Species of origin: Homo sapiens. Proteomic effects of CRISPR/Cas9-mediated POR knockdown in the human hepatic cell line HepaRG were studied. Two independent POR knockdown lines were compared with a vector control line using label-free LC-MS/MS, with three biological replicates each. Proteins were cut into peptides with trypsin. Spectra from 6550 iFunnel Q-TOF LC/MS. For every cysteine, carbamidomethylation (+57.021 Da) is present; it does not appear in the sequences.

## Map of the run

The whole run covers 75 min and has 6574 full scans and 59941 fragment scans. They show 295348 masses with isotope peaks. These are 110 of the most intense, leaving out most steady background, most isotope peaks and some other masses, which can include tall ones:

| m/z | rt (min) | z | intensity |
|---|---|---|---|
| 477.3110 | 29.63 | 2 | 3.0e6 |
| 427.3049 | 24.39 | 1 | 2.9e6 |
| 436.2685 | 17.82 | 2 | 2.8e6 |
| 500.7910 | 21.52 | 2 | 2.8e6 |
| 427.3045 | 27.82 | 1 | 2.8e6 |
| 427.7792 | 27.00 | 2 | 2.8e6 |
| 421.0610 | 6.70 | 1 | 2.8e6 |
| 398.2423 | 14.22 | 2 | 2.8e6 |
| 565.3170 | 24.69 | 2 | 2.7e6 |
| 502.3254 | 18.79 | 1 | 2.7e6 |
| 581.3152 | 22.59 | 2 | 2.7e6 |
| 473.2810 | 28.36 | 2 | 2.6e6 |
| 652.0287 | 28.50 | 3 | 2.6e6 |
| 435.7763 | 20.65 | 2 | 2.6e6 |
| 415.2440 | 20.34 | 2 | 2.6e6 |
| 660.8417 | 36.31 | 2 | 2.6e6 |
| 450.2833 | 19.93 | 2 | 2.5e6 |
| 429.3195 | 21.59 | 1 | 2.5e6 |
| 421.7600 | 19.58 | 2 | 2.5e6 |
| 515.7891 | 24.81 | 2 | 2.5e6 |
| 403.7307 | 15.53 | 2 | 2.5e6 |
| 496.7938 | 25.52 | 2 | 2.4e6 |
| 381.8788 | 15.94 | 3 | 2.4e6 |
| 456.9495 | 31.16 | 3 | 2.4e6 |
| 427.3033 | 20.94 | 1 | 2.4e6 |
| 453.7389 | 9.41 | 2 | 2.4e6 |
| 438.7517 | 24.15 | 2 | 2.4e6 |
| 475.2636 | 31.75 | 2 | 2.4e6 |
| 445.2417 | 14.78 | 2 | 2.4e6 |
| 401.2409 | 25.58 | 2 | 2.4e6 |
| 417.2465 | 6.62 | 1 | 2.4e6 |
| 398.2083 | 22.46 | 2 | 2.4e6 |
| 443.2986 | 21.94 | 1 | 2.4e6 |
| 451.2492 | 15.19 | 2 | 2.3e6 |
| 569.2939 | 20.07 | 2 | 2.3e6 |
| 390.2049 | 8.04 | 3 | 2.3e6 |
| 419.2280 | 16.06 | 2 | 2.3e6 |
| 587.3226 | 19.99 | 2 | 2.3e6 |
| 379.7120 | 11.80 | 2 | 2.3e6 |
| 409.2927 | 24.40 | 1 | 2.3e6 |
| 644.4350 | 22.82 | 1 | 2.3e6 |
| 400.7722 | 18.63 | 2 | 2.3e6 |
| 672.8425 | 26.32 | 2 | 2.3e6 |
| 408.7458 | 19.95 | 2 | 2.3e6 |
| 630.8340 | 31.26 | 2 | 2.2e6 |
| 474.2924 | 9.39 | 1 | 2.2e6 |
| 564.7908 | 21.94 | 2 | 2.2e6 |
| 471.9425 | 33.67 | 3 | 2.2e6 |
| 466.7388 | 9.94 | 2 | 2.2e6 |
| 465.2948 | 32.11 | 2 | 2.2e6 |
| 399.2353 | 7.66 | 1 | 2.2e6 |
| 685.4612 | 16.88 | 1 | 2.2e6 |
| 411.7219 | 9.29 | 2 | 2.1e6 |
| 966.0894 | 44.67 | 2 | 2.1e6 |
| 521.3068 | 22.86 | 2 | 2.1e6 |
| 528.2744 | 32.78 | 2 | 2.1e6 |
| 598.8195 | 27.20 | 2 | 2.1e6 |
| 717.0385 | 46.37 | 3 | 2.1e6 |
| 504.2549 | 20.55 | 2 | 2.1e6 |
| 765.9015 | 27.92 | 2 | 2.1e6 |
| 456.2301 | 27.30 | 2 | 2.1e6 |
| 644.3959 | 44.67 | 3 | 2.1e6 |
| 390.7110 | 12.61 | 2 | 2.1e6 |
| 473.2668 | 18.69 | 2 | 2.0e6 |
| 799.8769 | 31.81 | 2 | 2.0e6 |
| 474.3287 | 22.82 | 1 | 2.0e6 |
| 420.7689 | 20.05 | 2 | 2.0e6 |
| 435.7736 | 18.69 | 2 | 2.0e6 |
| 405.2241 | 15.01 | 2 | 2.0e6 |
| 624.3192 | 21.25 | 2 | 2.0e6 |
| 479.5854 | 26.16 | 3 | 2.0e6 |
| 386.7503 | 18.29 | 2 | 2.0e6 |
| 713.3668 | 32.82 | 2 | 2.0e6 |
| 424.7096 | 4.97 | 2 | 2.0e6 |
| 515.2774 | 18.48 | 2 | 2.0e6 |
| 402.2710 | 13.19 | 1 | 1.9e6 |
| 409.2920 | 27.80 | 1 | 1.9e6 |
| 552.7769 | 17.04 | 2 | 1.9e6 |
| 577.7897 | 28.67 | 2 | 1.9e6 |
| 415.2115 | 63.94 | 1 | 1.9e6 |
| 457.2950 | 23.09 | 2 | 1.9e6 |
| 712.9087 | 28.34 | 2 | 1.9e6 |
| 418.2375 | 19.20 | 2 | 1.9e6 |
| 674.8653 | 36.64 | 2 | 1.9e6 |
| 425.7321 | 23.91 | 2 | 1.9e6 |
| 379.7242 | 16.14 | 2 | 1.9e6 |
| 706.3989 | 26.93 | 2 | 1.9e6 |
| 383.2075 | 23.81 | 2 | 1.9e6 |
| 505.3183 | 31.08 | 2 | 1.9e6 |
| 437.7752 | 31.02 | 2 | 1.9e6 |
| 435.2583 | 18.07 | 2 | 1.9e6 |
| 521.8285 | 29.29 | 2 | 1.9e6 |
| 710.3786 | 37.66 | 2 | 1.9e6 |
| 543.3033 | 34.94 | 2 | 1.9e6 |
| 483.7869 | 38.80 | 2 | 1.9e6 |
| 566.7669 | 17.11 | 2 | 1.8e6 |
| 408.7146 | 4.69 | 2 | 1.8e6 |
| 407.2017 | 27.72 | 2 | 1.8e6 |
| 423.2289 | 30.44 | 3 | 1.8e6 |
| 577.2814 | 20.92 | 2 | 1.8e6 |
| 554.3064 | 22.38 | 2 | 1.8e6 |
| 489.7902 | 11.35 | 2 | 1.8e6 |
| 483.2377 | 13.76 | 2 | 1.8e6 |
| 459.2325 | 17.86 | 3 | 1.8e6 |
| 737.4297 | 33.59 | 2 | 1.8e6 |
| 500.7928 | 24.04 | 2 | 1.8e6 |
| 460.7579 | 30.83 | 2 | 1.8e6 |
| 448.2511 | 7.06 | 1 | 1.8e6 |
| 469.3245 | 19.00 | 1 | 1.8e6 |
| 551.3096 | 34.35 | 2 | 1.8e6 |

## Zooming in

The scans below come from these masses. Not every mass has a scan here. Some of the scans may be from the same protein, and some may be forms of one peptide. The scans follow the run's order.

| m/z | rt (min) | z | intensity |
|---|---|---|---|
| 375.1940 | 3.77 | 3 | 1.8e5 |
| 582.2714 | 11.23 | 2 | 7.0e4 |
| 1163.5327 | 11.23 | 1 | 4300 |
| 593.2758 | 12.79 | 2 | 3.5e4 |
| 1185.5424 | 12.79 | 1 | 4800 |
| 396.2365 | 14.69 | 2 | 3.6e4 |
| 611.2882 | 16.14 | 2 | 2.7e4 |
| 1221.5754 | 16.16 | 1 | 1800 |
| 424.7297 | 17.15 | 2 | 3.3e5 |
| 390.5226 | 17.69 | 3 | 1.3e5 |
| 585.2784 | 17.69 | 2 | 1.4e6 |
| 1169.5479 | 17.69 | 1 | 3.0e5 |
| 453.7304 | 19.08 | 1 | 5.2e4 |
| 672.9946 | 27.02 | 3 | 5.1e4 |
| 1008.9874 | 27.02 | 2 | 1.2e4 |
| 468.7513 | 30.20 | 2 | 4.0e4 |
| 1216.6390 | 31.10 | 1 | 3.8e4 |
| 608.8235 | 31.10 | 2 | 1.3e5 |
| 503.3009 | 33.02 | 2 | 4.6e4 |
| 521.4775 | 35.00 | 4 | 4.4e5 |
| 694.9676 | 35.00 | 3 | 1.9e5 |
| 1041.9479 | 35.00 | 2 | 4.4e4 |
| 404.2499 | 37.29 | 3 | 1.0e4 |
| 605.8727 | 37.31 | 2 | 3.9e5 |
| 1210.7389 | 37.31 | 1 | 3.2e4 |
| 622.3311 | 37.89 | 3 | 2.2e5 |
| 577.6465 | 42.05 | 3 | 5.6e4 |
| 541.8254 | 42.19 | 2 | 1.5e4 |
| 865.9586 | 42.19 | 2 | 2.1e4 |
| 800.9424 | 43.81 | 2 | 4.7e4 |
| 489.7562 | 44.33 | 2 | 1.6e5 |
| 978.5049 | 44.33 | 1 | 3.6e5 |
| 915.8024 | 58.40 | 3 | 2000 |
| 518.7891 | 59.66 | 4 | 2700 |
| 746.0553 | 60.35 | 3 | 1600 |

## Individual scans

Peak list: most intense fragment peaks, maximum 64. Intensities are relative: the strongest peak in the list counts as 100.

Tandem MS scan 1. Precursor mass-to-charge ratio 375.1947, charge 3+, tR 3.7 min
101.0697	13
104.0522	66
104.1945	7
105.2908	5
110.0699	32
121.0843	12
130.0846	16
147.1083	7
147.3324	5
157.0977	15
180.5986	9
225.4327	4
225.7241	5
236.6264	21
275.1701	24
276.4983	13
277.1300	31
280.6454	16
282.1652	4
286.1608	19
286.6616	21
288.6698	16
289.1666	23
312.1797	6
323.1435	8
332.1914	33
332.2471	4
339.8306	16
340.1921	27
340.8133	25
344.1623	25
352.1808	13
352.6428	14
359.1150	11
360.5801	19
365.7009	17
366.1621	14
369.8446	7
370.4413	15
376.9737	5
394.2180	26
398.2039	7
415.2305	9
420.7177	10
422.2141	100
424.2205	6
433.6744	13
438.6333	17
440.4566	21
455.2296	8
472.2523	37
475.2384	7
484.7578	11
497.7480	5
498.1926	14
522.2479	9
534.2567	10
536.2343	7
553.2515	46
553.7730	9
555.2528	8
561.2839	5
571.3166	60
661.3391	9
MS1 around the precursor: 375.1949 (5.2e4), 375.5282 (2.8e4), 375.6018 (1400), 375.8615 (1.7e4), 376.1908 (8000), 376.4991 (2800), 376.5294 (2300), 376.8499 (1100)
Explained peaks: no assignments
Top hit: unknown

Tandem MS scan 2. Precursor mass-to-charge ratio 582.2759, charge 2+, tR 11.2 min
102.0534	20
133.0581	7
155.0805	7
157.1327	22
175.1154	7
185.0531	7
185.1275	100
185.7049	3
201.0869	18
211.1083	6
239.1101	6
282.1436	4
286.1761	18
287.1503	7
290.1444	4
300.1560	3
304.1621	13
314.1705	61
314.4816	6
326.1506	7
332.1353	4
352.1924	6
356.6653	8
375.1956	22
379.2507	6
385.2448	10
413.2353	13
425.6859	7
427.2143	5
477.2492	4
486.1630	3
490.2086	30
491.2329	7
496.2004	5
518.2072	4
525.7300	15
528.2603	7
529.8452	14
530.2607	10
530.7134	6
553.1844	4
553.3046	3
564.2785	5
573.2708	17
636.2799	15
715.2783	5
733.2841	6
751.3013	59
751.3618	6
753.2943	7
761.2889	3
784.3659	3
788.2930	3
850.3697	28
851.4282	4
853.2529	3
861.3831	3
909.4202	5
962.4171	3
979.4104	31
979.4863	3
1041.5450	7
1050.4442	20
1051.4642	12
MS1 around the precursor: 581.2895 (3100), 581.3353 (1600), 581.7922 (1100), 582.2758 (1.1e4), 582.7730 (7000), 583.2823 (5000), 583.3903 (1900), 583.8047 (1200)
Explained peaks: y2+ +ER at 304.1621; y3+ +A at 375.1956; y5+ +CT at 636.2799; y6+ +D at 751.3013; y7+ +V at 850.3697; y7++ at 425.6859; y8+ +E at 979.4104; y8++ at 490.2086; y9+ +A at 1050.4442; y9++ at 525.7300; b2+ +IA at 185.1275; b3+ +E at 314.1705; b4+ +V at 413.2353; b5+ +D at 528.2603; y6-H2O+ at 733.2841; a2+ at 157.1327; a3+ at 286.1761; a4+ at 385.2448; prec-H2O++ at 573.2708; int. AE at 201.0869; int. AEV-H2O at 282.1436; int. AEV at 300.1560; imm. E at 102.0534
Top hit: IAEVDCTAER (good)
Source protein: Thioredoxin domain-containing protein 5 (TXNDC5, Q8NBS9)

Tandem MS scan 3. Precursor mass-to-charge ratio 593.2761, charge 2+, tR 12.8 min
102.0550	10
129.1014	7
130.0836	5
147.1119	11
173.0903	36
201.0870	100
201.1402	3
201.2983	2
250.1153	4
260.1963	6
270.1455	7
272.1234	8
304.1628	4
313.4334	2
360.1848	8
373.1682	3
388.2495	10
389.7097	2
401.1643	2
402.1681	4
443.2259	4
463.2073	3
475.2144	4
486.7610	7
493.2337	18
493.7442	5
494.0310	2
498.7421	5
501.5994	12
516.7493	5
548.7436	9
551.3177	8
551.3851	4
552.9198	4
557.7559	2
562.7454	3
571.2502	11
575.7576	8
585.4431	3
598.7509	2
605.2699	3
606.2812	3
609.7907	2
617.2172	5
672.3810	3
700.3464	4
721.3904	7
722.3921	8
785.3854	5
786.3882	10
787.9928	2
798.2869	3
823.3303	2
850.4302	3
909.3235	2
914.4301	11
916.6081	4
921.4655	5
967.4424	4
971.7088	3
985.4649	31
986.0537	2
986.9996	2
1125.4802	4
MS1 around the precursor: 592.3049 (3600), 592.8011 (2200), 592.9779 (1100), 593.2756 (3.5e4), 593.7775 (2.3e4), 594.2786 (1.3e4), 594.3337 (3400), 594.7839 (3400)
Explained peaks: y1+ +K at 147.1119; y2+ +I at 260.1963; y3+ +Q at 388.2495; y4+ +Y at 551.3177; y6+ +SM[+15.9949] at 785.3854; y7+ +E at 914.4301; y8+ +A at 985.4649; y8++ at 493.2337; y9++ +E at 557.7559; b2+ +AE at 201.0870; b3+ +A at 272.1234; b4+ +E at 401.1643; b7+ +SM[+15.9949]Y at 798.2869; y1-H2O+ at 129.1014; y6-CH4SO+ at 721.3904; y7-CH4SO+ at 850.4302; y8-CH4SO+ at 921.4655; y8-H2O+ at 967.4424; y9-H2O++ at 548.7436; b6-H2O+ at 617.2172; b8-NH3+ at 909.3235; a2+ at 173.0903; a4+ at 373.1682; imm. E at 102.0550
Top hit: AEAESM[+15.9949]YQIK (firm)
Source protein: Keratin, type II cytoskeletal 8 (KRT8, P05787) (or a close relative)

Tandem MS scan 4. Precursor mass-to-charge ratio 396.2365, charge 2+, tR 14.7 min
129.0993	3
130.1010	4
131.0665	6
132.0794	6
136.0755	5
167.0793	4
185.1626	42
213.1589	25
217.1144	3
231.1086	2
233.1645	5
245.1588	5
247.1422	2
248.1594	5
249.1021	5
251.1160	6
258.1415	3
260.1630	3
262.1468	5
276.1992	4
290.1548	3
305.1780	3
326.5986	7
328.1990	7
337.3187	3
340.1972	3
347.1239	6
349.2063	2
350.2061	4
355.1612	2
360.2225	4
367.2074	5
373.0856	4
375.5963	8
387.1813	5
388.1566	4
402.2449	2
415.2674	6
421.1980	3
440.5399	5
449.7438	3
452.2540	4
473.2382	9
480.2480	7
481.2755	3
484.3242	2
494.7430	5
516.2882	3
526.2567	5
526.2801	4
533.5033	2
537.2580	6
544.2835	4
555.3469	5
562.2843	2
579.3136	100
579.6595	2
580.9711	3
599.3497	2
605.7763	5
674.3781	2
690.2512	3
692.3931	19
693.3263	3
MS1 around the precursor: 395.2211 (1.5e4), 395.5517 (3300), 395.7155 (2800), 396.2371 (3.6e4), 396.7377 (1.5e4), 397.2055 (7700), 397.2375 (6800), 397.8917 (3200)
Explained peaks: y2+ +TK at 248.1594; y3+ +T at 349.2063; y4+ +M at 480.2480; y5+ +V at 579.3136; y6+ +I at 692.3931; b2+ +VI at 213.1589; y5-NH3+ at 562.2843; a2+ at 185.1626
Top hit: VIVMTTK (firm)
Source protein: Tyrosine-protein phosphatase non-receptor type 11 (PTPN11, Q06124)

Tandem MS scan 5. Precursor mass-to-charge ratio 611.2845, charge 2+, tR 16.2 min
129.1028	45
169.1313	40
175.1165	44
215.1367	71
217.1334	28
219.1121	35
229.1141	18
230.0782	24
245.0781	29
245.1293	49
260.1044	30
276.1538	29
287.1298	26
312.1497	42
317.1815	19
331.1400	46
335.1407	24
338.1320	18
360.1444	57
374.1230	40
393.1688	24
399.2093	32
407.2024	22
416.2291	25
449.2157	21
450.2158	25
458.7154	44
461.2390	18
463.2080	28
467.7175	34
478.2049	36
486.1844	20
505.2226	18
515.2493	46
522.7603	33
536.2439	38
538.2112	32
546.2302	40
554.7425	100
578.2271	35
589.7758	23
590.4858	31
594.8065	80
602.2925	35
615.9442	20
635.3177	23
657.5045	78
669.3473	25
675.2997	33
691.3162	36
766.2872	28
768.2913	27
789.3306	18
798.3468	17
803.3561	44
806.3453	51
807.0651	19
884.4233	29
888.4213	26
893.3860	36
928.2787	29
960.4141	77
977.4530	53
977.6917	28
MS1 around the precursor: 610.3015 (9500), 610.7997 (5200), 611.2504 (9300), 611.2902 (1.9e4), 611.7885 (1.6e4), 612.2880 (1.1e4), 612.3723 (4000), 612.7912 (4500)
Explained peaks: y1+ +R at 175.1165; y2+ +C at 335.1407; y3+ +Q at 463.2080; y4+ +D at 578.2271; y5+ +L at 691.3162; y6+ +D at 806.3453; y7+ +K[+43.0058] at 977.4530; y8++ +M at 554.7425; b2+ +IM at 245.1293; b3+ +K[+43.0058] at 416.2291; y6-NH3+ at 789.3306; y7-NH3+ at 960.4141; y8-NH3++ at 546.2302; b3-NH3+ at 399.2093; a2+ at 217.1334; prec-H2O++ at 602.2925
Top hit: IMK[+43.0058]DLDQCR (good)
Source protein: Protein S100-A10 (S100A10, P60903)

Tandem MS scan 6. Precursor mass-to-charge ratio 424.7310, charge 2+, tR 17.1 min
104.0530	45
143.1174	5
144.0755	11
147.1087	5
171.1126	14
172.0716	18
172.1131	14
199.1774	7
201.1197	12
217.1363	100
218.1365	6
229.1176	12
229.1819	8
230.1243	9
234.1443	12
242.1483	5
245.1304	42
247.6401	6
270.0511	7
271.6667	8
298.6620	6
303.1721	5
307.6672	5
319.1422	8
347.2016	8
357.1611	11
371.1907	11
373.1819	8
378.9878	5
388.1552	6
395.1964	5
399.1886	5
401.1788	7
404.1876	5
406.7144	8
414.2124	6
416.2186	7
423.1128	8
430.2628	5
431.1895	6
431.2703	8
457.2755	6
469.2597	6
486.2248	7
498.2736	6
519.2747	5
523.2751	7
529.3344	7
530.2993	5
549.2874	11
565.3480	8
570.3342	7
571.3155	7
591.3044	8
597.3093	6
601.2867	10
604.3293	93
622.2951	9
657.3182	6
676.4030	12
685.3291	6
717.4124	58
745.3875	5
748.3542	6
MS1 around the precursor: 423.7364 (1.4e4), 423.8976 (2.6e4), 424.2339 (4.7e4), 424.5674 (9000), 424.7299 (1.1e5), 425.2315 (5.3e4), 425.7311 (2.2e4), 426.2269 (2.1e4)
Explained peaks: y2+ +SK at 234.1443; y6+ at 604.3293; y7+ +L at 717.4124; b2+ +ML at 245.1304; b6-H2O+ at 597.3093; a2+ at 217.1363; prec-NH3++ at 416.2186; int. LG-CO at 143.1174; int. LG at 171.1126; int. LGEA at 371.1907; imm. M at 104.0530
Top hit: MLGEALSK (good)
Source protein: Prohibitin-2 (PHB2, Q99623)

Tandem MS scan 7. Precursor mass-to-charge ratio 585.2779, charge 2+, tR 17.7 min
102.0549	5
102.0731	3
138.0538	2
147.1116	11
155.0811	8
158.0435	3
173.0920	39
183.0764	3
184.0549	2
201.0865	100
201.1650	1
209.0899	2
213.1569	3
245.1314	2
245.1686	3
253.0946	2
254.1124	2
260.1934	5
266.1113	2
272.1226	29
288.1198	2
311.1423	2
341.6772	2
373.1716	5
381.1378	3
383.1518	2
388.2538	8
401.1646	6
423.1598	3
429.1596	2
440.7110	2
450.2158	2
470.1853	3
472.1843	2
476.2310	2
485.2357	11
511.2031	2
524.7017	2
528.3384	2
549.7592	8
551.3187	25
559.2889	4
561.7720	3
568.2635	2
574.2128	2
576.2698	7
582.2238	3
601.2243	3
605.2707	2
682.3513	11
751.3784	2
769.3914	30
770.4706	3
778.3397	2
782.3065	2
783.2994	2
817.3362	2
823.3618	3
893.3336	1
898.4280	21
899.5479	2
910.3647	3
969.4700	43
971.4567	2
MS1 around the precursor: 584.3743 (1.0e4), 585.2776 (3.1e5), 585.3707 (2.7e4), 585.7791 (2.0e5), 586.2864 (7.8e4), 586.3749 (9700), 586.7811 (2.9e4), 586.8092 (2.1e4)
Compared with scan 3, this peptide measures about 16.00 Da lighter. The peaks in common include that scan's b2+, b3+, b4+, y1+, y2+, y3+ and y4+. Moved by the same mass, divided by the ion's charge: scan 3's b7+ to 782.3065, y6+ to 769.3914, y7+ to 898.4280, y8+ to 969.4700, y8++ to 485.2357.
Explained peaks: y1+ +K at 147.1116; y2+ +I at 260.1934; y3+ +Q at 388.2538; y4+ +Y at 551.3187; y5+ +M at 682.3513; y5++ at 341.6772; y6+ +S at 769.3914; y7+ +E at 898.4280; y8+ +A at 969.4700; y8++ at 485.2357; y9++ +E at 549.7592; b2+ +AE at 201.0865; b3+ +A at 272.1226; b4+ +E at 401.1646; b7+ +SMY at 782.3065; b8+ +Q at 910.3647; y6-H2O+ at 751.3784; y7-H2O++ at 440.7110; y8-H2O++ at 476.2310; b2-H2O+ at 183.0764; b3-H2O+ at 254.1124; b4-H2O+ at 383.1518; b5-H2O+ at 470.1853; b6-H2O+ at 601.2243; b8-NH3+ at 893.3336; a2+ at 173.0920; a4+ at 373.1716; prec-H2O++ at 576.2698; int. AES at 288.1198; imm. E at 102.0549
Top hit: AEAESMYQIK (firm)
Source protein: Keratin, type II cytoskeletal 8 (KRT8, P05787) (or a close relative)

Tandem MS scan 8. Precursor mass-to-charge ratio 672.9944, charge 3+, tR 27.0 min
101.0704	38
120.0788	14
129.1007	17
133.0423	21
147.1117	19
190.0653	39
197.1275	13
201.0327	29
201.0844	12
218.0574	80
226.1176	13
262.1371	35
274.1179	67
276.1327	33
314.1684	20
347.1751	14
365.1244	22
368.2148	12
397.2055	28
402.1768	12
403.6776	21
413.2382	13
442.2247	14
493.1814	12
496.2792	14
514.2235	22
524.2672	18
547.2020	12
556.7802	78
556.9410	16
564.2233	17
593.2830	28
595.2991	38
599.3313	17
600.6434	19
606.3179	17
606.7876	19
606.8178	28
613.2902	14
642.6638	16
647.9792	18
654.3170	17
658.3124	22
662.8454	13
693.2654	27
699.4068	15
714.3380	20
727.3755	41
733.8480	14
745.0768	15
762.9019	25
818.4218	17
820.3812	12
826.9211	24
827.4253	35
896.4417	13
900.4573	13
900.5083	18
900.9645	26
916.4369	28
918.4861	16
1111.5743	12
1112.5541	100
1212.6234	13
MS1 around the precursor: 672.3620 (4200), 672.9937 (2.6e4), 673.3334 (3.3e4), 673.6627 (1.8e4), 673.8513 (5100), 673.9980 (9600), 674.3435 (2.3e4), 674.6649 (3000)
Explained peaks: y1+ +K at 147.1117; y2+ +D at 262.1371; y4+ +HD at 514.2235; y5+ +V at 613.2902; y6+ +T at 714.3380; y8+ +TT at 916.4369; y10+ +PV at 1112.5541; y10++ at 556.7802; y11++ +V at 606.3179; y12++ +I at 662.8454; y13++ +E at 727.3755; y14++ +A at 762.9019; y15++ +Q at 826.9211; y16++ +F at 900.4573; y16+++ at 600.6434; b2+ +GC at 218.0574; b3+ +F at 365.1244; b4+ +Q at 493.1814; b5+ +A at 564.2233; b6+ +E at 693.2654; y1-H2O+ at 129.1007; y15-NH3++ at 818.4218; b5-NH3+ at 547.2020; a2+ at 190.0653; int. VP at 197.1275; int. AE at 201.0844; int. FQ at 276.1327; int. AEI at 314.1684; int. AEIV at 413.2382; int. QAEI at 442.2247; imm. Q at 101.0704; imm. F at 120.0788; imm. C(cam) at 133.0423; y15++ isotope at 827.4253; y16++ isotope at 900.9645
Top hit: GCFQAEIVPVTTTVHDDK (firm)
Source protein: 3-ketoacyl-CoA thiolase, peroxisomal (ACAA1, P09110)

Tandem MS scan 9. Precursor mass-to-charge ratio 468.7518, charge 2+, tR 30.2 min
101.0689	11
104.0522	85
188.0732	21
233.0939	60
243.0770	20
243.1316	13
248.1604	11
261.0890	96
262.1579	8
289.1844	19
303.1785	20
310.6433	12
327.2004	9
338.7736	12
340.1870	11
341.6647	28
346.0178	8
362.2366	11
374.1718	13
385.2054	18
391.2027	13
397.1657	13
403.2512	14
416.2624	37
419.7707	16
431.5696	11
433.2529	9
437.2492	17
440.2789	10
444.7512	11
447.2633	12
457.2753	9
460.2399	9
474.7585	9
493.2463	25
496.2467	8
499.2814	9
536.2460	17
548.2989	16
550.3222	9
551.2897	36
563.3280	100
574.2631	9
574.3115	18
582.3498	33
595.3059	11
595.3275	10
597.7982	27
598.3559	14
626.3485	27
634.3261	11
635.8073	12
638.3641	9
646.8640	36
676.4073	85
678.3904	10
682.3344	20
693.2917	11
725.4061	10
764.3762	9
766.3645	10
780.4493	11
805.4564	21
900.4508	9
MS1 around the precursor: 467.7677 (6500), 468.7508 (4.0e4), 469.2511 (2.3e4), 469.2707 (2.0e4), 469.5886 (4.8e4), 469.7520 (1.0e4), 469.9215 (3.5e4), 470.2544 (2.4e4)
Explained peaks: y3+ +AGR at 303.1785; y4+ +L at 416.2624; y5+ +F at 563.3280; y6+ +L at 676.4073; y7+ +E at 805.4564; b2+ +ME at 261.0890; b3+ +L at 374.1718; b5+ +FL at 634.3261; b2-H2O+ at 243.0770; a2+ at 233.0939; prec-NH3++ at 460.2399; int. EL at 243.1316; imm. M at 104.0522
Top hit: MELFLAGR (firm)
Source protein: L-xylulose reductase (DCXR, Q7Z4W1)
Further peaks fit a co-eluting peptide: VLQGDLVMNVYR, charge 3, m/z 469.59; its peaks: y3+ at 437.2492; y4+ at 551.2897; b6+ at 626.3485; y5+ at 682.3344

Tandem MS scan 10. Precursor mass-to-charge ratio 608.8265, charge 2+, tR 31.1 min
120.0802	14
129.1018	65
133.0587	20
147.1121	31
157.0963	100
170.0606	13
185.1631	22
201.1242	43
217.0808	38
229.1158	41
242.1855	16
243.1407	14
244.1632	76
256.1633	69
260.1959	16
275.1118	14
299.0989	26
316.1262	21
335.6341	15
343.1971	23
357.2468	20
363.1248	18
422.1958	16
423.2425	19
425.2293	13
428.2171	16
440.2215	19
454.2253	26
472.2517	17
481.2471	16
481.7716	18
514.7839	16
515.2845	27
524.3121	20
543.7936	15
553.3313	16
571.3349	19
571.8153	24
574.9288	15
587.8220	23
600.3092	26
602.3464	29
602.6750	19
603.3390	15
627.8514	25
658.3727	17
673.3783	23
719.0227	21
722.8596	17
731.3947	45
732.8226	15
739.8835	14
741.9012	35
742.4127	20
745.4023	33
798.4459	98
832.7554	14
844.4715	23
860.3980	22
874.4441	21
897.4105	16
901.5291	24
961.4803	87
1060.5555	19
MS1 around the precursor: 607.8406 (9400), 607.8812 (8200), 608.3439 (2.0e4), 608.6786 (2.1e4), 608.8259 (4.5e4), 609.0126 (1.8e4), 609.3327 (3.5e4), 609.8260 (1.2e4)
Explained peaks: y1+ +K at 147.1121; y2+ +P at 244.1632; y3+ +L at 357.2468; y5+ +DV at 571.3349; y6+ +S at 658.3727; y7+ +S at 745.4023; y8+ +E at 874.4441; y9+ +S at 961.4803; y9++ at 481.2471; y10+ +V at 1060.5555; b1+ +[+43.0058]-L at 157.0963; b2+ +V at 256.1633; b3+ +S at 343.1971; b8+ at 860.3980; y5-H2O+ at 553.3313; b4-H2O+ at 454.2253; a1+ at 129.1018; prec-NH3++ at 600.3092
Top hit: [+43.0058]-LVSESSDVLPK (good)
Source protein: Keratin, type II cytoskeletal 8 (KRT8, P05787) (or a close relative)

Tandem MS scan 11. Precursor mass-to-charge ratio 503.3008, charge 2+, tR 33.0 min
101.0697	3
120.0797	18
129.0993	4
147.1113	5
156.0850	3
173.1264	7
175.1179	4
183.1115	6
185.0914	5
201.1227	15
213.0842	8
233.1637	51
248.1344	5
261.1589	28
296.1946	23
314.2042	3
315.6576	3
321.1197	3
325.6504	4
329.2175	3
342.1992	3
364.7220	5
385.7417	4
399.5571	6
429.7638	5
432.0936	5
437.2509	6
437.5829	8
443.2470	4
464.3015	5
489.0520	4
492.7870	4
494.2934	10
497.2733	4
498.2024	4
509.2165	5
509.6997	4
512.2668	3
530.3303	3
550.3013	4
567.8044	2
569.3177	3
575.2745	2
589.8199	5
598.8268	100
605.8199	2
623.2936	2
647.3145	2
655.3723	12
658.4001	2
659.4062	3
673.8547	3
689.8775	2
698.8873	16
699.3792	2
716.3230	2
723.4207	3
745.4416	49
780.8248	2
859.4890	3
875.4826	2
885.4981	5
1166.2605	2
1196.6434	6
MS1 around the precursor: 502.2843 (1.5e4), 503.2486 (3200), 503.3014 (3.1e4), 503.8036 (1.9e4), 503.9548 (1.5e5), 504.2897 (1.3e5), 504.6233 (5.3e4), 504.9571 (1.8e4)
Explained peaks: no assignments
Top hit: no confident match

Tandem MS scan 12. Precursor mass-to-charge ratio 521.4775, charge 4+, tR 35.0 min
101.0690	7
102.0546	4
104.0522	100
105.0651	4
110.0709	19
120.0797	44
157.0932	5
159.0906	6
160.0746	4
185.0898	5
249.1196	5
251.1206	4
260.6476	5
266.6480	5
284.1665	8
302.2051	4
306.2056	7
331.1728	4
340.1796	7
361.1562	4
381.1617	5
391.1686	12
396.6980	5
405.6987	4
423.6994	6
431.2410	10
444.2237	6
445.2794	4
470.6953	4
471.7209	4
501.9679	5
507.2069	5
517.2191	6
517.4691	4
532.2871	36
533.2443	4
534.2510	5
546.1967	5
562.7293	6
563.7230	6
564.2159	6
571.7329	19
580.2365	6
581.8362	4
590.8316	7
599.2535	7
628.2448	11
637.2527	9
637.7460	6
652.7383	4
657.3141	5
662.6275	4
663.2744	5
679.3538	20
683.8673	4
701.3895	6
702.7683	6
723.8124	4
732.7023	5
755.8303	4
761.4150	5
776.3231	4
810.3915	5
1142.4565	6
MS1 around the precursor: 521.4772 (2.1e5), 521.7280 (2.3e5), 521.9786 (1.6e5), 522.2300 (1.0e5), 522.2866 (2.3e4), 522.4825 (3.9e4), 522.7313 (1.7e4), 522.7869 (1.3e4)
Explained peaks: y2+ +HK at 284.1665; y3+ +F at 431.2410; y4+ +T at 532.2871; y4++ at 266.6480; y5+ +F at 679.3538; y5++ at 340.1796; y6+ +M at 810.3915; y6++ at 405.6987; y12++ at 755.8303; y16+++ at 662.6275; b2+ +PS at 185.0898; b7++ at 391.1686; b10+ +MET at 1142.4565; b10++ at 571.7329; b11++ +M at 637.2527; b12++ +M at 702.7683; b13++ +F at 776.3231; y5-H2O++ at 331.1728; y6-H2O++ at 396.6980; b10-H2O++ at 562.7293; b11-H2O++ at 628.2448; prec-NH3++++ at 517.2191; imm. Q at 101.0690; imm. E at 102.0546; imm. M at 104.0522; imm. H at 110.0709; imm. F at 120.0797; prec-NH3++++ isotope at 517.4691
Top hit: PSQMEHAMETMMFTFHK (firm)
Source protein: Protein S100-A10 (S100A10, P60903)

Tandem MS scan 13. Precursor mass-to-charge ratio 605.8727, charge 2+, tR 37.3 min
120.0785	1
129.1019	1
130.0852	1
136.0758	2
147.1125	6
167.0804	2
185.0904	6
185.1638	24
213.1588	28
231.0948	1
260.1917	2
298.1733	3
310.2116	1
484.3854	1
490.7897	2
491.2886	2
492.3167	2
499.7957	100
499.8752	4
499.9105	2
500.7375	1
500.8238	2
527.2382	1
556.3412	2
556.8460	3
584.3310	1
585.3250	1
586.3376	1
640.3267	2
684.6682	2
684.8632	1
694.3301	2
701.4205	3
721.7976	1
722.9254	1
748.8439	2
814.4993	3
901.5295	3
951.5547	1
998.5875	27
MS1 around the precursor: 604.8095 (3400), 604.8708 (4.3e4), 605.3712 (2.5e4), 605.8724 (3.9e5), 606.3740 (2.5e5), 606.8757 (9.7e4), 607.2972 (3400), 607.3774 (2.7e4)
Explained peaks: y1+ +K at 147.1125; y6+ at 701.4205; y7+ +I at 814.4993; y8+ +S at 901.5295; y9+ +P at 998.5875; y9++ at 499.7957; y10++ +L at 556.3412; b2+ +VL at 213.1588; b3+ +P at 310.2116; b9+ at 951.5547; y1-H2O+ at 129.1019; y1-NH3+ at 130.0852; y5-H2O+ at 584.3310; y5-NH3+ at 585.3250; y9-H2O++ at 490.7897; y9-NH3++ at 491.2886; b5-H2O+ at 492.3167; a2+ at 185.1638; int. PS-H2O at 167.0804; int. PS at 185.0904; int. LPS at 298.1733; int. PSIVNE at 640.3267; y10++ isotope at 556.8460
Top hit: VLPSIVNEVLK (firm)
Source protein: Prohibitin-2 (PHB2, Q99623)

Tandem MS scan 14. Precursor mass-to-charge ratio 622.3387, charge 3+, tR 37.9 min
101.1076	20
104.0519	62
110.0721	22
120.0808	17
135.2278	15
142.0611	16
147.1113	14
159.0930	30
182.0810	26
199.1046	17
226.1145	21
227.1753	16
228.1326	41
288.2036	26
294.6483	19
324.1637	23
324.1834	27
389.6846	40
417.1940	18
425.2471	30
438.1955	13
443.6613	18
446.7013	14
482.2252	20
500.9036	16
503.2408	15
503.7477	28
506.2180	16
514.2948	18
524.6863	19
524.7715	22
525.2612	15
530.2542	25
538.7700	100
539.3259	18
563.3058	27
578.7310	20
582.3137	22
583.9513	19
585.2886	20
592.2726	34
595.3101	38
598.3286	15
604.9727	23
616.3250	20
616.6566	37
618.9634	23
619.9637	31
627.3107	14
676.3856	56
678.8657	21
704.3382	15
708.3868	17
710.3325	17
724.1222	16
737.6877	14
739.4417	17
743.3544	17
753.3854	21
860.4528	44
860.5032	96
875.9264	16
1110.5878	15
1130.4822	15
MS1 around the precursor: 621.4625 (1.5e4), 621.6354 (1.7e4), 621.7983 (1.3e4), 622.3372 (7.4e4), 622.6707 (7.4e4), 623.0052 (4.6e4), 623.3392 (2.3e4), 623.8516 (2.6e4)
Explained peaks: y1+ +K at 147.1113; y5+ at 563.3058; y6+ +L at 676.3856; y8+ +AL at 860.5032; b2+ +KN[-17.0265] at 226.1145; b7++ at 324.1637; b8++ +M at 389.6846; b9++ +N at 446.7013; b10++ +I at 503.2408; b11++ +A at 538.7700; b12++ +L at 595.3101; y17-NH3++ at 860.4528; b9-NH3++ at 438.1955; b11-NH3++ at 530.2542; a1+ at 101.1076; prec-H2O+++ at 616.3250; prec-NH3+++ at 616.6566; int. LL at 227.1753; int. NI at 228.1326; int. SDLT at 417.1940; imm. M at 104.0519; imm. H at 110.0721
Top hit: KN[-17.0265]GGLGHMNIALLSDLTK (tentative)
Source protein: Thioredoxin-dependent peroxide reductase, mitochondrial (PRDX3, P30048), if the peptide is right

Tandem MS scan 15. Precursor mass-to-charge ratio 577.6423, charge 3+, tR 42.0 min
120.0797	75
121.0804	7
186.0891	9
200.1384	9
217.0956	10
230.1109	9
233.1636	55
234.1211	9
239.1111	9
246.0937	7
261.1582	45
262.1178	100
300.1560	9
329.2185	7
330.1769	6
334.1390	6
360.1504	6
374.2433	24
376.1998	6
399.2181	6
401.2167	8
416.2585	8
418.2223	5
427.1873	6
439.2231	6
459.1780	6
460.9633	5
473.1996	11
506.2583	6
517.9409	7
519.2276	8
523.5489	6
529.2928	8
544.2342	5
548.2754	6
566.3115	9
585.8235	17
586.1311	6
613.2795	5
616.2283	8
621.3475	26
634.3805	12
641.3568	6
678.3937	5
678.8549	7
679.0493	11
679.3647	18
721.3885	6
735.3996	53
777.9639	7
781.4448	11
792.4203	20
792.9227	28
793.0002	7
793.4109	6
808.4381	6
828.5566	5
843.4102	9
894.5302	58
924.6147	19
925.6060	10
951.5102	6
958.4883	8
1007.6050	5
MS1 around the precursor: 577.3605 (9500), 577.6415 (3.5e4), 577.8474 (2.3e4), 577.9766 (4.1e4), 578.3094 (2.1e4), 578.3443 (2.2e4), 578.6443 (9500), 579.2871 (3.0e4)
Explained peaks: y4+ at 506.2583; y8+ at 958.4883; y9++ +V at 529.2928; y10++ +L at 585.8235; y11++ +A at 621.3475; y12++ +D at 678.8549; y14++ +NL at 792.4203; b2+ +FN at 262.1178; b13++ at 735.3996; b4-NH3+ at 473.1996; b5-NH3+ at 544.2342; b10-NH3++ at 548.2754; a2+ at 234.1211; int. LDA at 300.1560; int. PFD at 360.1504; imm. F at 120.0797; y14++ isotope at 792.9227
Top hit: FNLDALVTHTLPFDK (firm)
Source protein: All-trans-retinol dehydrogenase [NAD(+)] ADH4 (ADH4, P08319)

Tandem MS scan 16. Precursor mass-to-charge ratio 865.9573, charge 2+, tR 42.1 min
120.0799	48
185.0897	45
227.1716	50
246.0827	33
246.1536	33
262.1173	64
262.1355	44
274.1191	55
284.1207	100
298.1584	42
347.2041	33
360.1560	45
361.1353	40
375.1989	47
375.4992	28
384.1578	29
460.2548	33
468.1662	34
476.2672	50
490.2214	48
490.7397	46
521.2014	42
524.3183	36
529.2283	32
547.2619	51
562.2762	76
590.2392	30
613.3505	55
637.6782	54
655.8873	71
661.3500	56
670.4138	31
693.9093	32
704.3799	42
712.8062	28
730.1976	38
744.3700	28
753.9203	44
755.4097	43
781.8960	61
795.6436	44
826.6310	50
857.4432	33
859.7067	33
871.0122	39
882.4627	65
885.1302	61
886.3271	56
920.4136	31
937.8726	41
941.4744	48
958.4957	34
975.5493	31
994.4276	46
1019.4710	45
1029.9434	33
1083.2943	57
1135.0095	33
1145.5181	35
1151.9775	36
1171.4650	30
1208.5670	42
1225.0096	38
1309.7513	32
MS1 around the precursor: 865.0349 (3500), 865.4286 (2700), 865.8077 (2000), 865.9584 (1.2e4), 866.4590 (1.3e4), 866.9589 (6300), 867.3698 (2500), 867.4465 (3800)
Explained peaks: y2+ +DK at 262.1355; y7+ at 857.4432; y8+ +T at 958.4957; b2+ +FN at 262.1173; b3+ +L at 375.1989; b4+ +D at 490.2214; y8-NH3+ at 941.4744; b7-H2O+ at 755.4097; a3+ at 347.2041; imm. F at 120.0799
Top hit: FNLDALVTHTLPFDK (good)
Source protein: All-trans-retinol dehydrogenase [NAD(+)] ADH4 (ADH4, P08319)

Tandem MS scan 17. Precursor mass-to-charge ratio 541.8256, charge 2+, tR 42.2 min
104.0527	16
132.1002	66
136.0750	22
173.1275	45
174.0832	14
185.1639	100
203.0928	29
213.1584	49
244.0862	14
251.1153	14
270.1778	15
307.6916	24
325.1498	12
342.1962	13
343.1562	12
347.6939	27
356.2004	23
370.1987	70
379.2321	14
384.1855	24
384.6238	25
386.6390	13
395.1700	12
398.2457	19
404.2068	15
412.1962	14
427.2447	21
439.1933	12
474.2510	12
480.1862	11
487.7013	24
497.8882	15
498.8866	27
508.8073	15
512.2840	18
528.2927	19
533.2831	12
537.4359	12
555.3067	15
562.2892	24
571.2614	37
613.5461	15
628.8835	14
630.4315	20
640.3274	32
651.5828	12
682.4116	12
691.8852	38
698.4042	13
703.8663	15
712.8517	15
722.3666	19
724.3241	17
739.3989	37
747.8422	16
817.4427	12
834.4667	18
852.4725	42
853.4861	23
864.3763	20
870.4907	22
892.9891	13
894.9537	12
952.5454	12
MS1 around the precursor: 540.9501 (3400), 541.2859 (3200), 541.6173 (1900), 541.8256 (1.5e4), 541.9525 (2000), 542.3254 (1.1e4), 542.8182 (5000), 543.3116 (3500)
Explained peaks: y1+ +L at 132.1002; y4+ +NEV at 474.2510; y8+ at 870.4907; b2+ +VL at 213.1584; b8+ at 852.4725; y3-H2O+ at 342.1962; y5-H2O+ at 555.3067; b4-H2O+ at 379.2321; b8-H2O+ at 834.4667; a2+ at 185.1639; int. VNE-H2O at 325.1498; int. VNE at 343.1562; int. PSIVNE at 640.3274
Top hit: VLPSIVNEVL (tentative)
Source protein: Prohibitin-2 (PHB2, Q99623), if the peptide is right

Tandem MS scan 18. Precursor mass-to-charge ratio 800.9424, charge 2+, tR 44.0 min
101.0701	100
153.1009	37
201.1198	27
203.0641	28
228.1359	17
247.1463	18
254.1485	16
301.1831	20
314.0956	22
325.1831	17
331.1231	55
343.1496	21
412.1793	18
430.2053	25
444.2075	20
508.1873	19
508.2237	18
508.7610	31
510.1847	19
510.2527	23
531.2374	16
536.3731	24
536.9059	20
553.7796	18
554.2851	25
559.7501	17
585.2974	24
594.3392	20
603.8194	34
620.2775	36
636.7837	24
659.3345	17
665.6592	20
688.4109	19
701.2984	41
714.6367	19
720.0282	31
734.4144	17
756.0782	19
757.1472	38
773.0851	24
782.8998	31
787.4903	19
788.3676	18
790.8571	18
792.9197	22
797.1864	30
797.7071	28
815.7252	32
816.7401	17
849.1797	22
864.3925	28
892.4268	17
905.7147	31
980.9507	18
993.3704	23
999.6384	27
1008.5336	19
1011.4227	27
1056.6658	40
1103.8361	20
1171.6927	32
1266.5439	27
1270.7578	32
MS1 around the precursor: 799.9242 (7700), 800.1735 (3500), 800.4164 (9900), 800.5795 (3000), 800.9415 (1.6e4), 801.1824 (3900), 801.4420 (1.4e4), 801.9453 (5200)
Explained peaks: no assignments
Top hit: unknown

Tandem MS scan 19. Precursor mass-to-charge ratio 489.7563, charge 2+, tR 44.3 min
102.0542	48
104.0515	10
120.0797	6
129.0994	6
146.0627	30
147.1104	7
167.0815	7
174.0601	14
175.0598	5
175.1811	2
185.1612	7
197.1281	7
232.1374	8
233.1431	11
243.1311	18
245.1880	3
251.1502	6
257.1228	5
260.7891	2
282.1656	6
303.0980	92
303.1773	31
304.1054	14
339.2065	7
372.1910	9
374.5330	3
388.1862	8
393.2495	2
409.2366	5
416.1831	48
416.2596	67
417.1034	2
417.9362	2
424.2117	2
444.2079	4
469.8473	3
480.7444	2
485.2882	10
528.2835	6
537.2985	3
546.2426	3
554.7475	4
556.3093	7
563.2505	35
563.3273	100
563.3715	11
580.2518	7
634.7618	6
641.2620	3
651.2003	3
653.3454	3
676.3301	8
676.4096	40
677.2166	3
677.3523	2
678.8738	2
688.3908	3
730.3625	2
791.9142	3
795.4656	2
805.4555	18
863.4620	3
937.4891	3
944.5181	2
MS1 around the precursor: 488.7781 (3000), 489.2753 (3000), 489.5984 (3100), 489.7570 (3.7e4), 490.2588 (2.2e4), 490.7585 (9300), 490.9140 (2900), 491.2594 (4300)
Against scan 9, the neutral mass is about 42.01 Da heavier. The peaks in common include scan 9's y3+, y4+, y5+, y6+ and y7+. Shifted by that mass: scan 9's b2+ to 303.0980, b3+ to 416.1831, b5+ to 676.3301.
Explained peaks: y2+ +GR at 232.1374; y3+ +A at 303.1773; y4+ +L at 416.2596; y5+ +F at 563.3273; y5++ at 282.1656; y6+ +L at 676.4096; y7+ +E at 805.4555; b1+ +[+42.0106]-M at 174.0601; b2+ +E at 303.0980; b3+ +L at 416.1831; b4+ +F at 563.2505; b5+ +L at 676.3301; a1+ at 146.0627; a3+ at 388.1862; prec-H2O++ at 480.7444; int. EL at 243.1311; imm. E at 102.0542; imm. M at 104.0515; imm. F at 120.0797
Top hit: [+42.0106]-MELFLAGR (firm)
Source protein: L-xylulose reductase (DCXR, Q7Z4W1)

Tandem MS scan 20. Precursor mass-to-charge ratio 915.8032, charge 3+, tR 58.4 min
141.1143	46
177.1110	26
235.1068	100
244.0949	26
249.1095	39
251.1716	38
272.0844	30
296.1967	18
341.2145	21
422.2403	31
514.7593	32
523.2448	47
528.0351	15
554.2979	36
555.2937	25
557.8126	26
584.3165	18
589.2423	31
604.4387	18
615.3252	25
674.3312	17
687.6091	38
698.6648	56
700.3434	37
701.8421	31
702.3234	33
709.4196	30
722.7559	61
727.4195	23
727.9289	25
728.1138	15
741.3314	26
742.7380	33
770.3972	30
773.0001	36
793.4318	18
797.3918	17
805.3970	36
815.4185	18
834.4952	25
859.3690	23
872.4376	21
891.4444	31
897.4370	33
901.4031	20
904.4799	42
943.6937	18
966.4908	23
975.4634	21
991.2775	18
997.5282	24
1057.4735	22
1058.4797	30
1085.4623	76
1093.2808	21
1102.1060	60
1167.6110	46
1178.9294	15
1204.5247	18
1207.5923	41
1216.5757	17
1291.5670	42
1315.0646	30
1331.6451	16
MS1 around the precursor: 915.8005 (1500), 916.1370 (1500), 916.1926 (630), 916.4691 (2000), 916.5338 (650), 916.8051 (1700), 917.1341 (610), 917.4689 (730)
Explained peaks: y5+ at 555.2937; y9+ at 897.4370; y10+ +C at 1057.4735; y11+ +F at 1204.5247; y12+ +S at 1291.5670; y23++ at 1216.5757; b6+ at 702.3234; b7+ +L at 815.4185; y23-H2O++ at 1207.5923; b3-H2O+ at 296.1967; b7-H2O+ at 797.3918; b9-H2O+ at 997.5282; b11-H2O+ at 1167.6110; a6+ at 674.3312
Top hit: ISIPMCLSLGLVGLSFCGADVGGFFK (good)
Source protein: Neutral alpha-glucosidase AB (GANAB, Q14697)

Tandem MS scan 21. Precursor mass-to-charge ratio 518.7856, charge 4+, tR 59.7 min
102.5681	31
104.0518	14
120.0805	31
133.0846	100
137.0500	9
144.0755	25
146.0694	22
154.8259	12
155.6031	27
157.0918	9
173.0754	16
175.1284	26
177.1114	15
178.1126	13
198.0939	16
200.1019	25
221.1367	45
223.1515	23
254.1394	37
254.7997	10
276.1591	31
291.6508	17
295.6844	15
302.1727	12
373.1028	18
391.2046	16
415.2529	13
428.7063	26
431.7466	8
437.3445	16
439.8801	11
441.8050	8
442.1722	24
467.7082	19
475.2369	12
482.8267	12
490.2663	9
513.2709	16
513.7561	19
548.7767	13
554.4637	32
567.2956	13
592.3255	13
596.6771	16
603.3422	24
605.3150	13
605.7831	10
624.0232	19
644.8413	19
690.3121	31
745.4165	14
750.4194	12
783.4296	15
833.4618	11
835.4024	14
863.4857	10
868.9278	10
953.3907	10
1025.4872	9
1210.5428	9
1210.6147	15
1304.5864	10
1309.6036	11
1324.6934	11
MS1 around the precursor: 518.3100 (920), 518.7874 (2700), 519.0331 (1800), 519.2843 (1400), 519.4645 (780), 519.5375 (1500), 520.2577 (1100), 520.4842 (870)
Explained peaks: y4+ at 490.2663; y5+ +L at 603.3422; y5++ at 302.1727; y6+ +F at 750.4194; y7+ +L at 863.4857; b9+ at 1025.4872; b10++ +A at 548.7767; b11++ +I at 605.3150; b14-NH3++ at 783.4296; imm. F at 120.0805
Top hit: FAEVEHVVNAILFLLSDR (good)
Source protein: L-xylulose reductase (DCXR, Q7Z4W1)

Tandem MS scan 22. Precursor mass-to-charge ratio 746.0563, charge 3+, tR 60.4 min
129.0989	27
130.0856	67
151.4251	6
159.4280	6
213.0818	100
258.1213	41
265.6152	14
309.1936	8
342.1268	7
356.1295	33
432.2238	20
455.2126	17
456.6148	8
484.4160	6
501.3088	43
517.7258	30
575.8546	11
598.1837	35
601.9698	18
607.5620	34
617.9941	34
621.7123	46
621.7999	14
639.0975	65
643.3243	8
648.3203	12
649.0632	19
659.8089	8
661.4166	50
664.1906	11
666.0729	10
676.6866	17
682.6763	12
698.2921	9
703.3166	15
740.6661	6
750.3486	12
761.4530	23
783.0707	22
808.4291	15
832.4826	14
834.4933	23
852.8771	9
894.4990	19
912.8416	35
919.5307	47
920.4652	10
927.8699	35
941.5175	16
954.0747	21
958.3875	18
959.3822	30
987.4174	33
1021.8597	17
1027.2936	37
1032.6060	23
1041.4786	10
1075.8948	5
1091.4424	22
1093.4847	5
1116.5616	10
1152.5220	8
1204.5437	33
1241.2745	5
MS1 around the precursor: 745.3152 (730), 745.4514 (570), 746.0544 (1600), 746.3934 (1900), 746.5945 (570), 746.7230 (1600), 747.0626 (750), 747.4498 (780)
Explained peaks: y7+ at 761.4530; y8+ +A at 832.4826; y9+ +S at 919.5307; y10+ +L at 1032.6060; b7+ at 750.3486; b10+ +PDE at 1091.4424; b11+ +L at 1204.5437; y1-NH3+ at 130.0856; b5-H2O++ at 265.6152
Top hit: [+43.0058]-GGFKDTTPDELLSAVMTAVLK (speculative)
Source protein: 3-ketoacyl-CoA thiolase, peroxisomal (ACAA1, P09110), if the peptide is right

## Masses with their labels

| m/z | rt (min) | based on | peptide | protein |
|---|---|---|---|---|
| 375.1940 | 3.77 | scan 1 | unknown | - |
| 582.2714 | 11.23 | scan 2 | IAEVDCTAER | TXNDC5 |
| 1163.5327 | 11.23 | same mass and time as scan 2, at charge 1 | IAEVDCTAER | TXNDC5 |
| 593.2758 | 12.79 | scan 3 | AEAESM[+15.9949]YQIK | KRT8 (or a close relative) |
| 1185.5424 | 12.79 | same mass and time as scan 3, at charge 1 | AEAESM[+15.9949]YQIK | KRT8 (or a close relative) |
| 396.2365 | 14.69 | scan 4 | VIVMTTK | PTPN11 |
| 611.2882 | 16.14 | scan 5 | IMK[+43.0058]DLDQCR | S100A10 |
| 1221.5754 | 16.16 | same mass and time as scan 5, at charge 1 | IMK[+43.0058]DLDQCR | S100A10 |
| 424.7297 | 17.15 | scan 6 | MLGEALSK | PHB2 |
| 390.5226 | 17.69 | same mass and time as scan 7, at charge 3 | AEAESMYQIK | KRT8 (or a close relative) |
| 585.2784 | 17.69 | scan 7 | AEAESMYQIK | KRT8 (or a close relative) |
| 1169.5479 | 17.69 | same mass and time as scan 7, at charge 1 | AEAESMYQIK | KRT8 (or a close relative) |
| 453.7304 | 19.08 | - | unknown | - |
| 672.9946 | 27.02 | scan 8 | GCFQAEIVPVTTTVHDDK | ACAA1 |
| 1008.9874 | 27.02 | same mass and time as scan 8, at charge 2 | GCFQAEIVPVTTTVHDDK | ACAA1 |
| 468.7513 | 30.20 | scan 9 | MELFLAGR | DCXR |
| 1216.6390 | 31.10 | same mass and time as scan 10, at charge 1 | [+43.0058]-LVSESSDVLPK | KRT8 (or a close relative) |
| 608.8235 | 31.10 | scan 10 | [+43.0058]-LVSESSDVLPK | KRT8 (or a close relative) |
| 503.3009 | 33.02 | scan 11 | unknown | - |
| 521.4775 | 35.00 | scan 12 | PSQMEHAMETMMFTFHK | S100A10 |
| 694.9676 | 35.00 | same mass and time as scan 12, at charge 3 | PSQMEHAMETMMFTFHK | S100A10 |
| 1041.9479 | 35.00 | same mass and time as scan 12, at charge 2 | PSQMEHAMETMMFTFHK | S100A10 |
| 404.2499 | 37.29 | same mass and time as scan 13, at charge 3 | VLPSIVNEVLK | PHB2 |
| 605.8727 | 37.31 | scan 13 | VLPSIVNEVLK | PHB2 |
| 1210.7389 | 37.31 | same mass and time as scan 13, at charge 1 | VLPSIVNEVLK | PHB2 |
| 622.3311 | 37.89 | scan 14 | KN[-17.0265]GGLGHMNIALLSDLTK (only a guess) | PRDX3, if the peptide is right |
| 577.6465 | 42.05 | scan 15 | FNLDALVTHTLPFDK | ADH4 |
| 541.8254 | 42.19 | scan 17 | VLPSIVNEVL (uncertain) | PHB2, if the peptide is right |
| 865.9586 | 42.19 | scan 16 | FNLDALVTHTLPFDK | ADH4 |
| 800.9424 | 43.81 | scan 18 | unknown | - |
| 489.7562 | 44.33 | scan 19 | [+42.0106]-MELFLAGR | DCXR |
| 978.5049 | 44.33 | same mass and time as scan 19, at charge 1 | [+42.0106]-MELFLAGR | DCXR |
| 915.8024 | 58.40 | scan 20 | ISIPMCLSLGLVGLSFCGADVGGFFK | GANAB |
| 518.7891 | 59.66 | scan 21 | FAEVEHVVNAILFLLSDR | DCXR |
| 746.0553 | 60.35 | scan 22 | [+43.0058]-GGFKDTTPDELLSAVMTAVLK (only a guess) | ACAA1, if the peptide is right |

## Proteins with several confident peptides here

- Scans 3, 7 and 10: 2 peptides of Keratin, type II cytoskeletal 8 (KRT8, P05787). These scans cover residues 276-285 and 473-483 of its 483 residues.
- Scans 5 and 12: 2 peptides of Protein S100-A10 (S100A10, P60903). These scans cover residues 2-18 and 55-63 of its 97 residues.
- Scans 6 and 13: 2 peptides of Prohibitin-2 (PHB2, Q99623). These scans cover residues 132-142 and 237-244 of its 299 residues. Scan 17 may belong here too.
- Scans 9, 19 and 21: 2 peptides of L-xylulose reductase (DCXR, Q7Z4W1). These scans cover residues 1-8 and 209-226 of its 244 residues.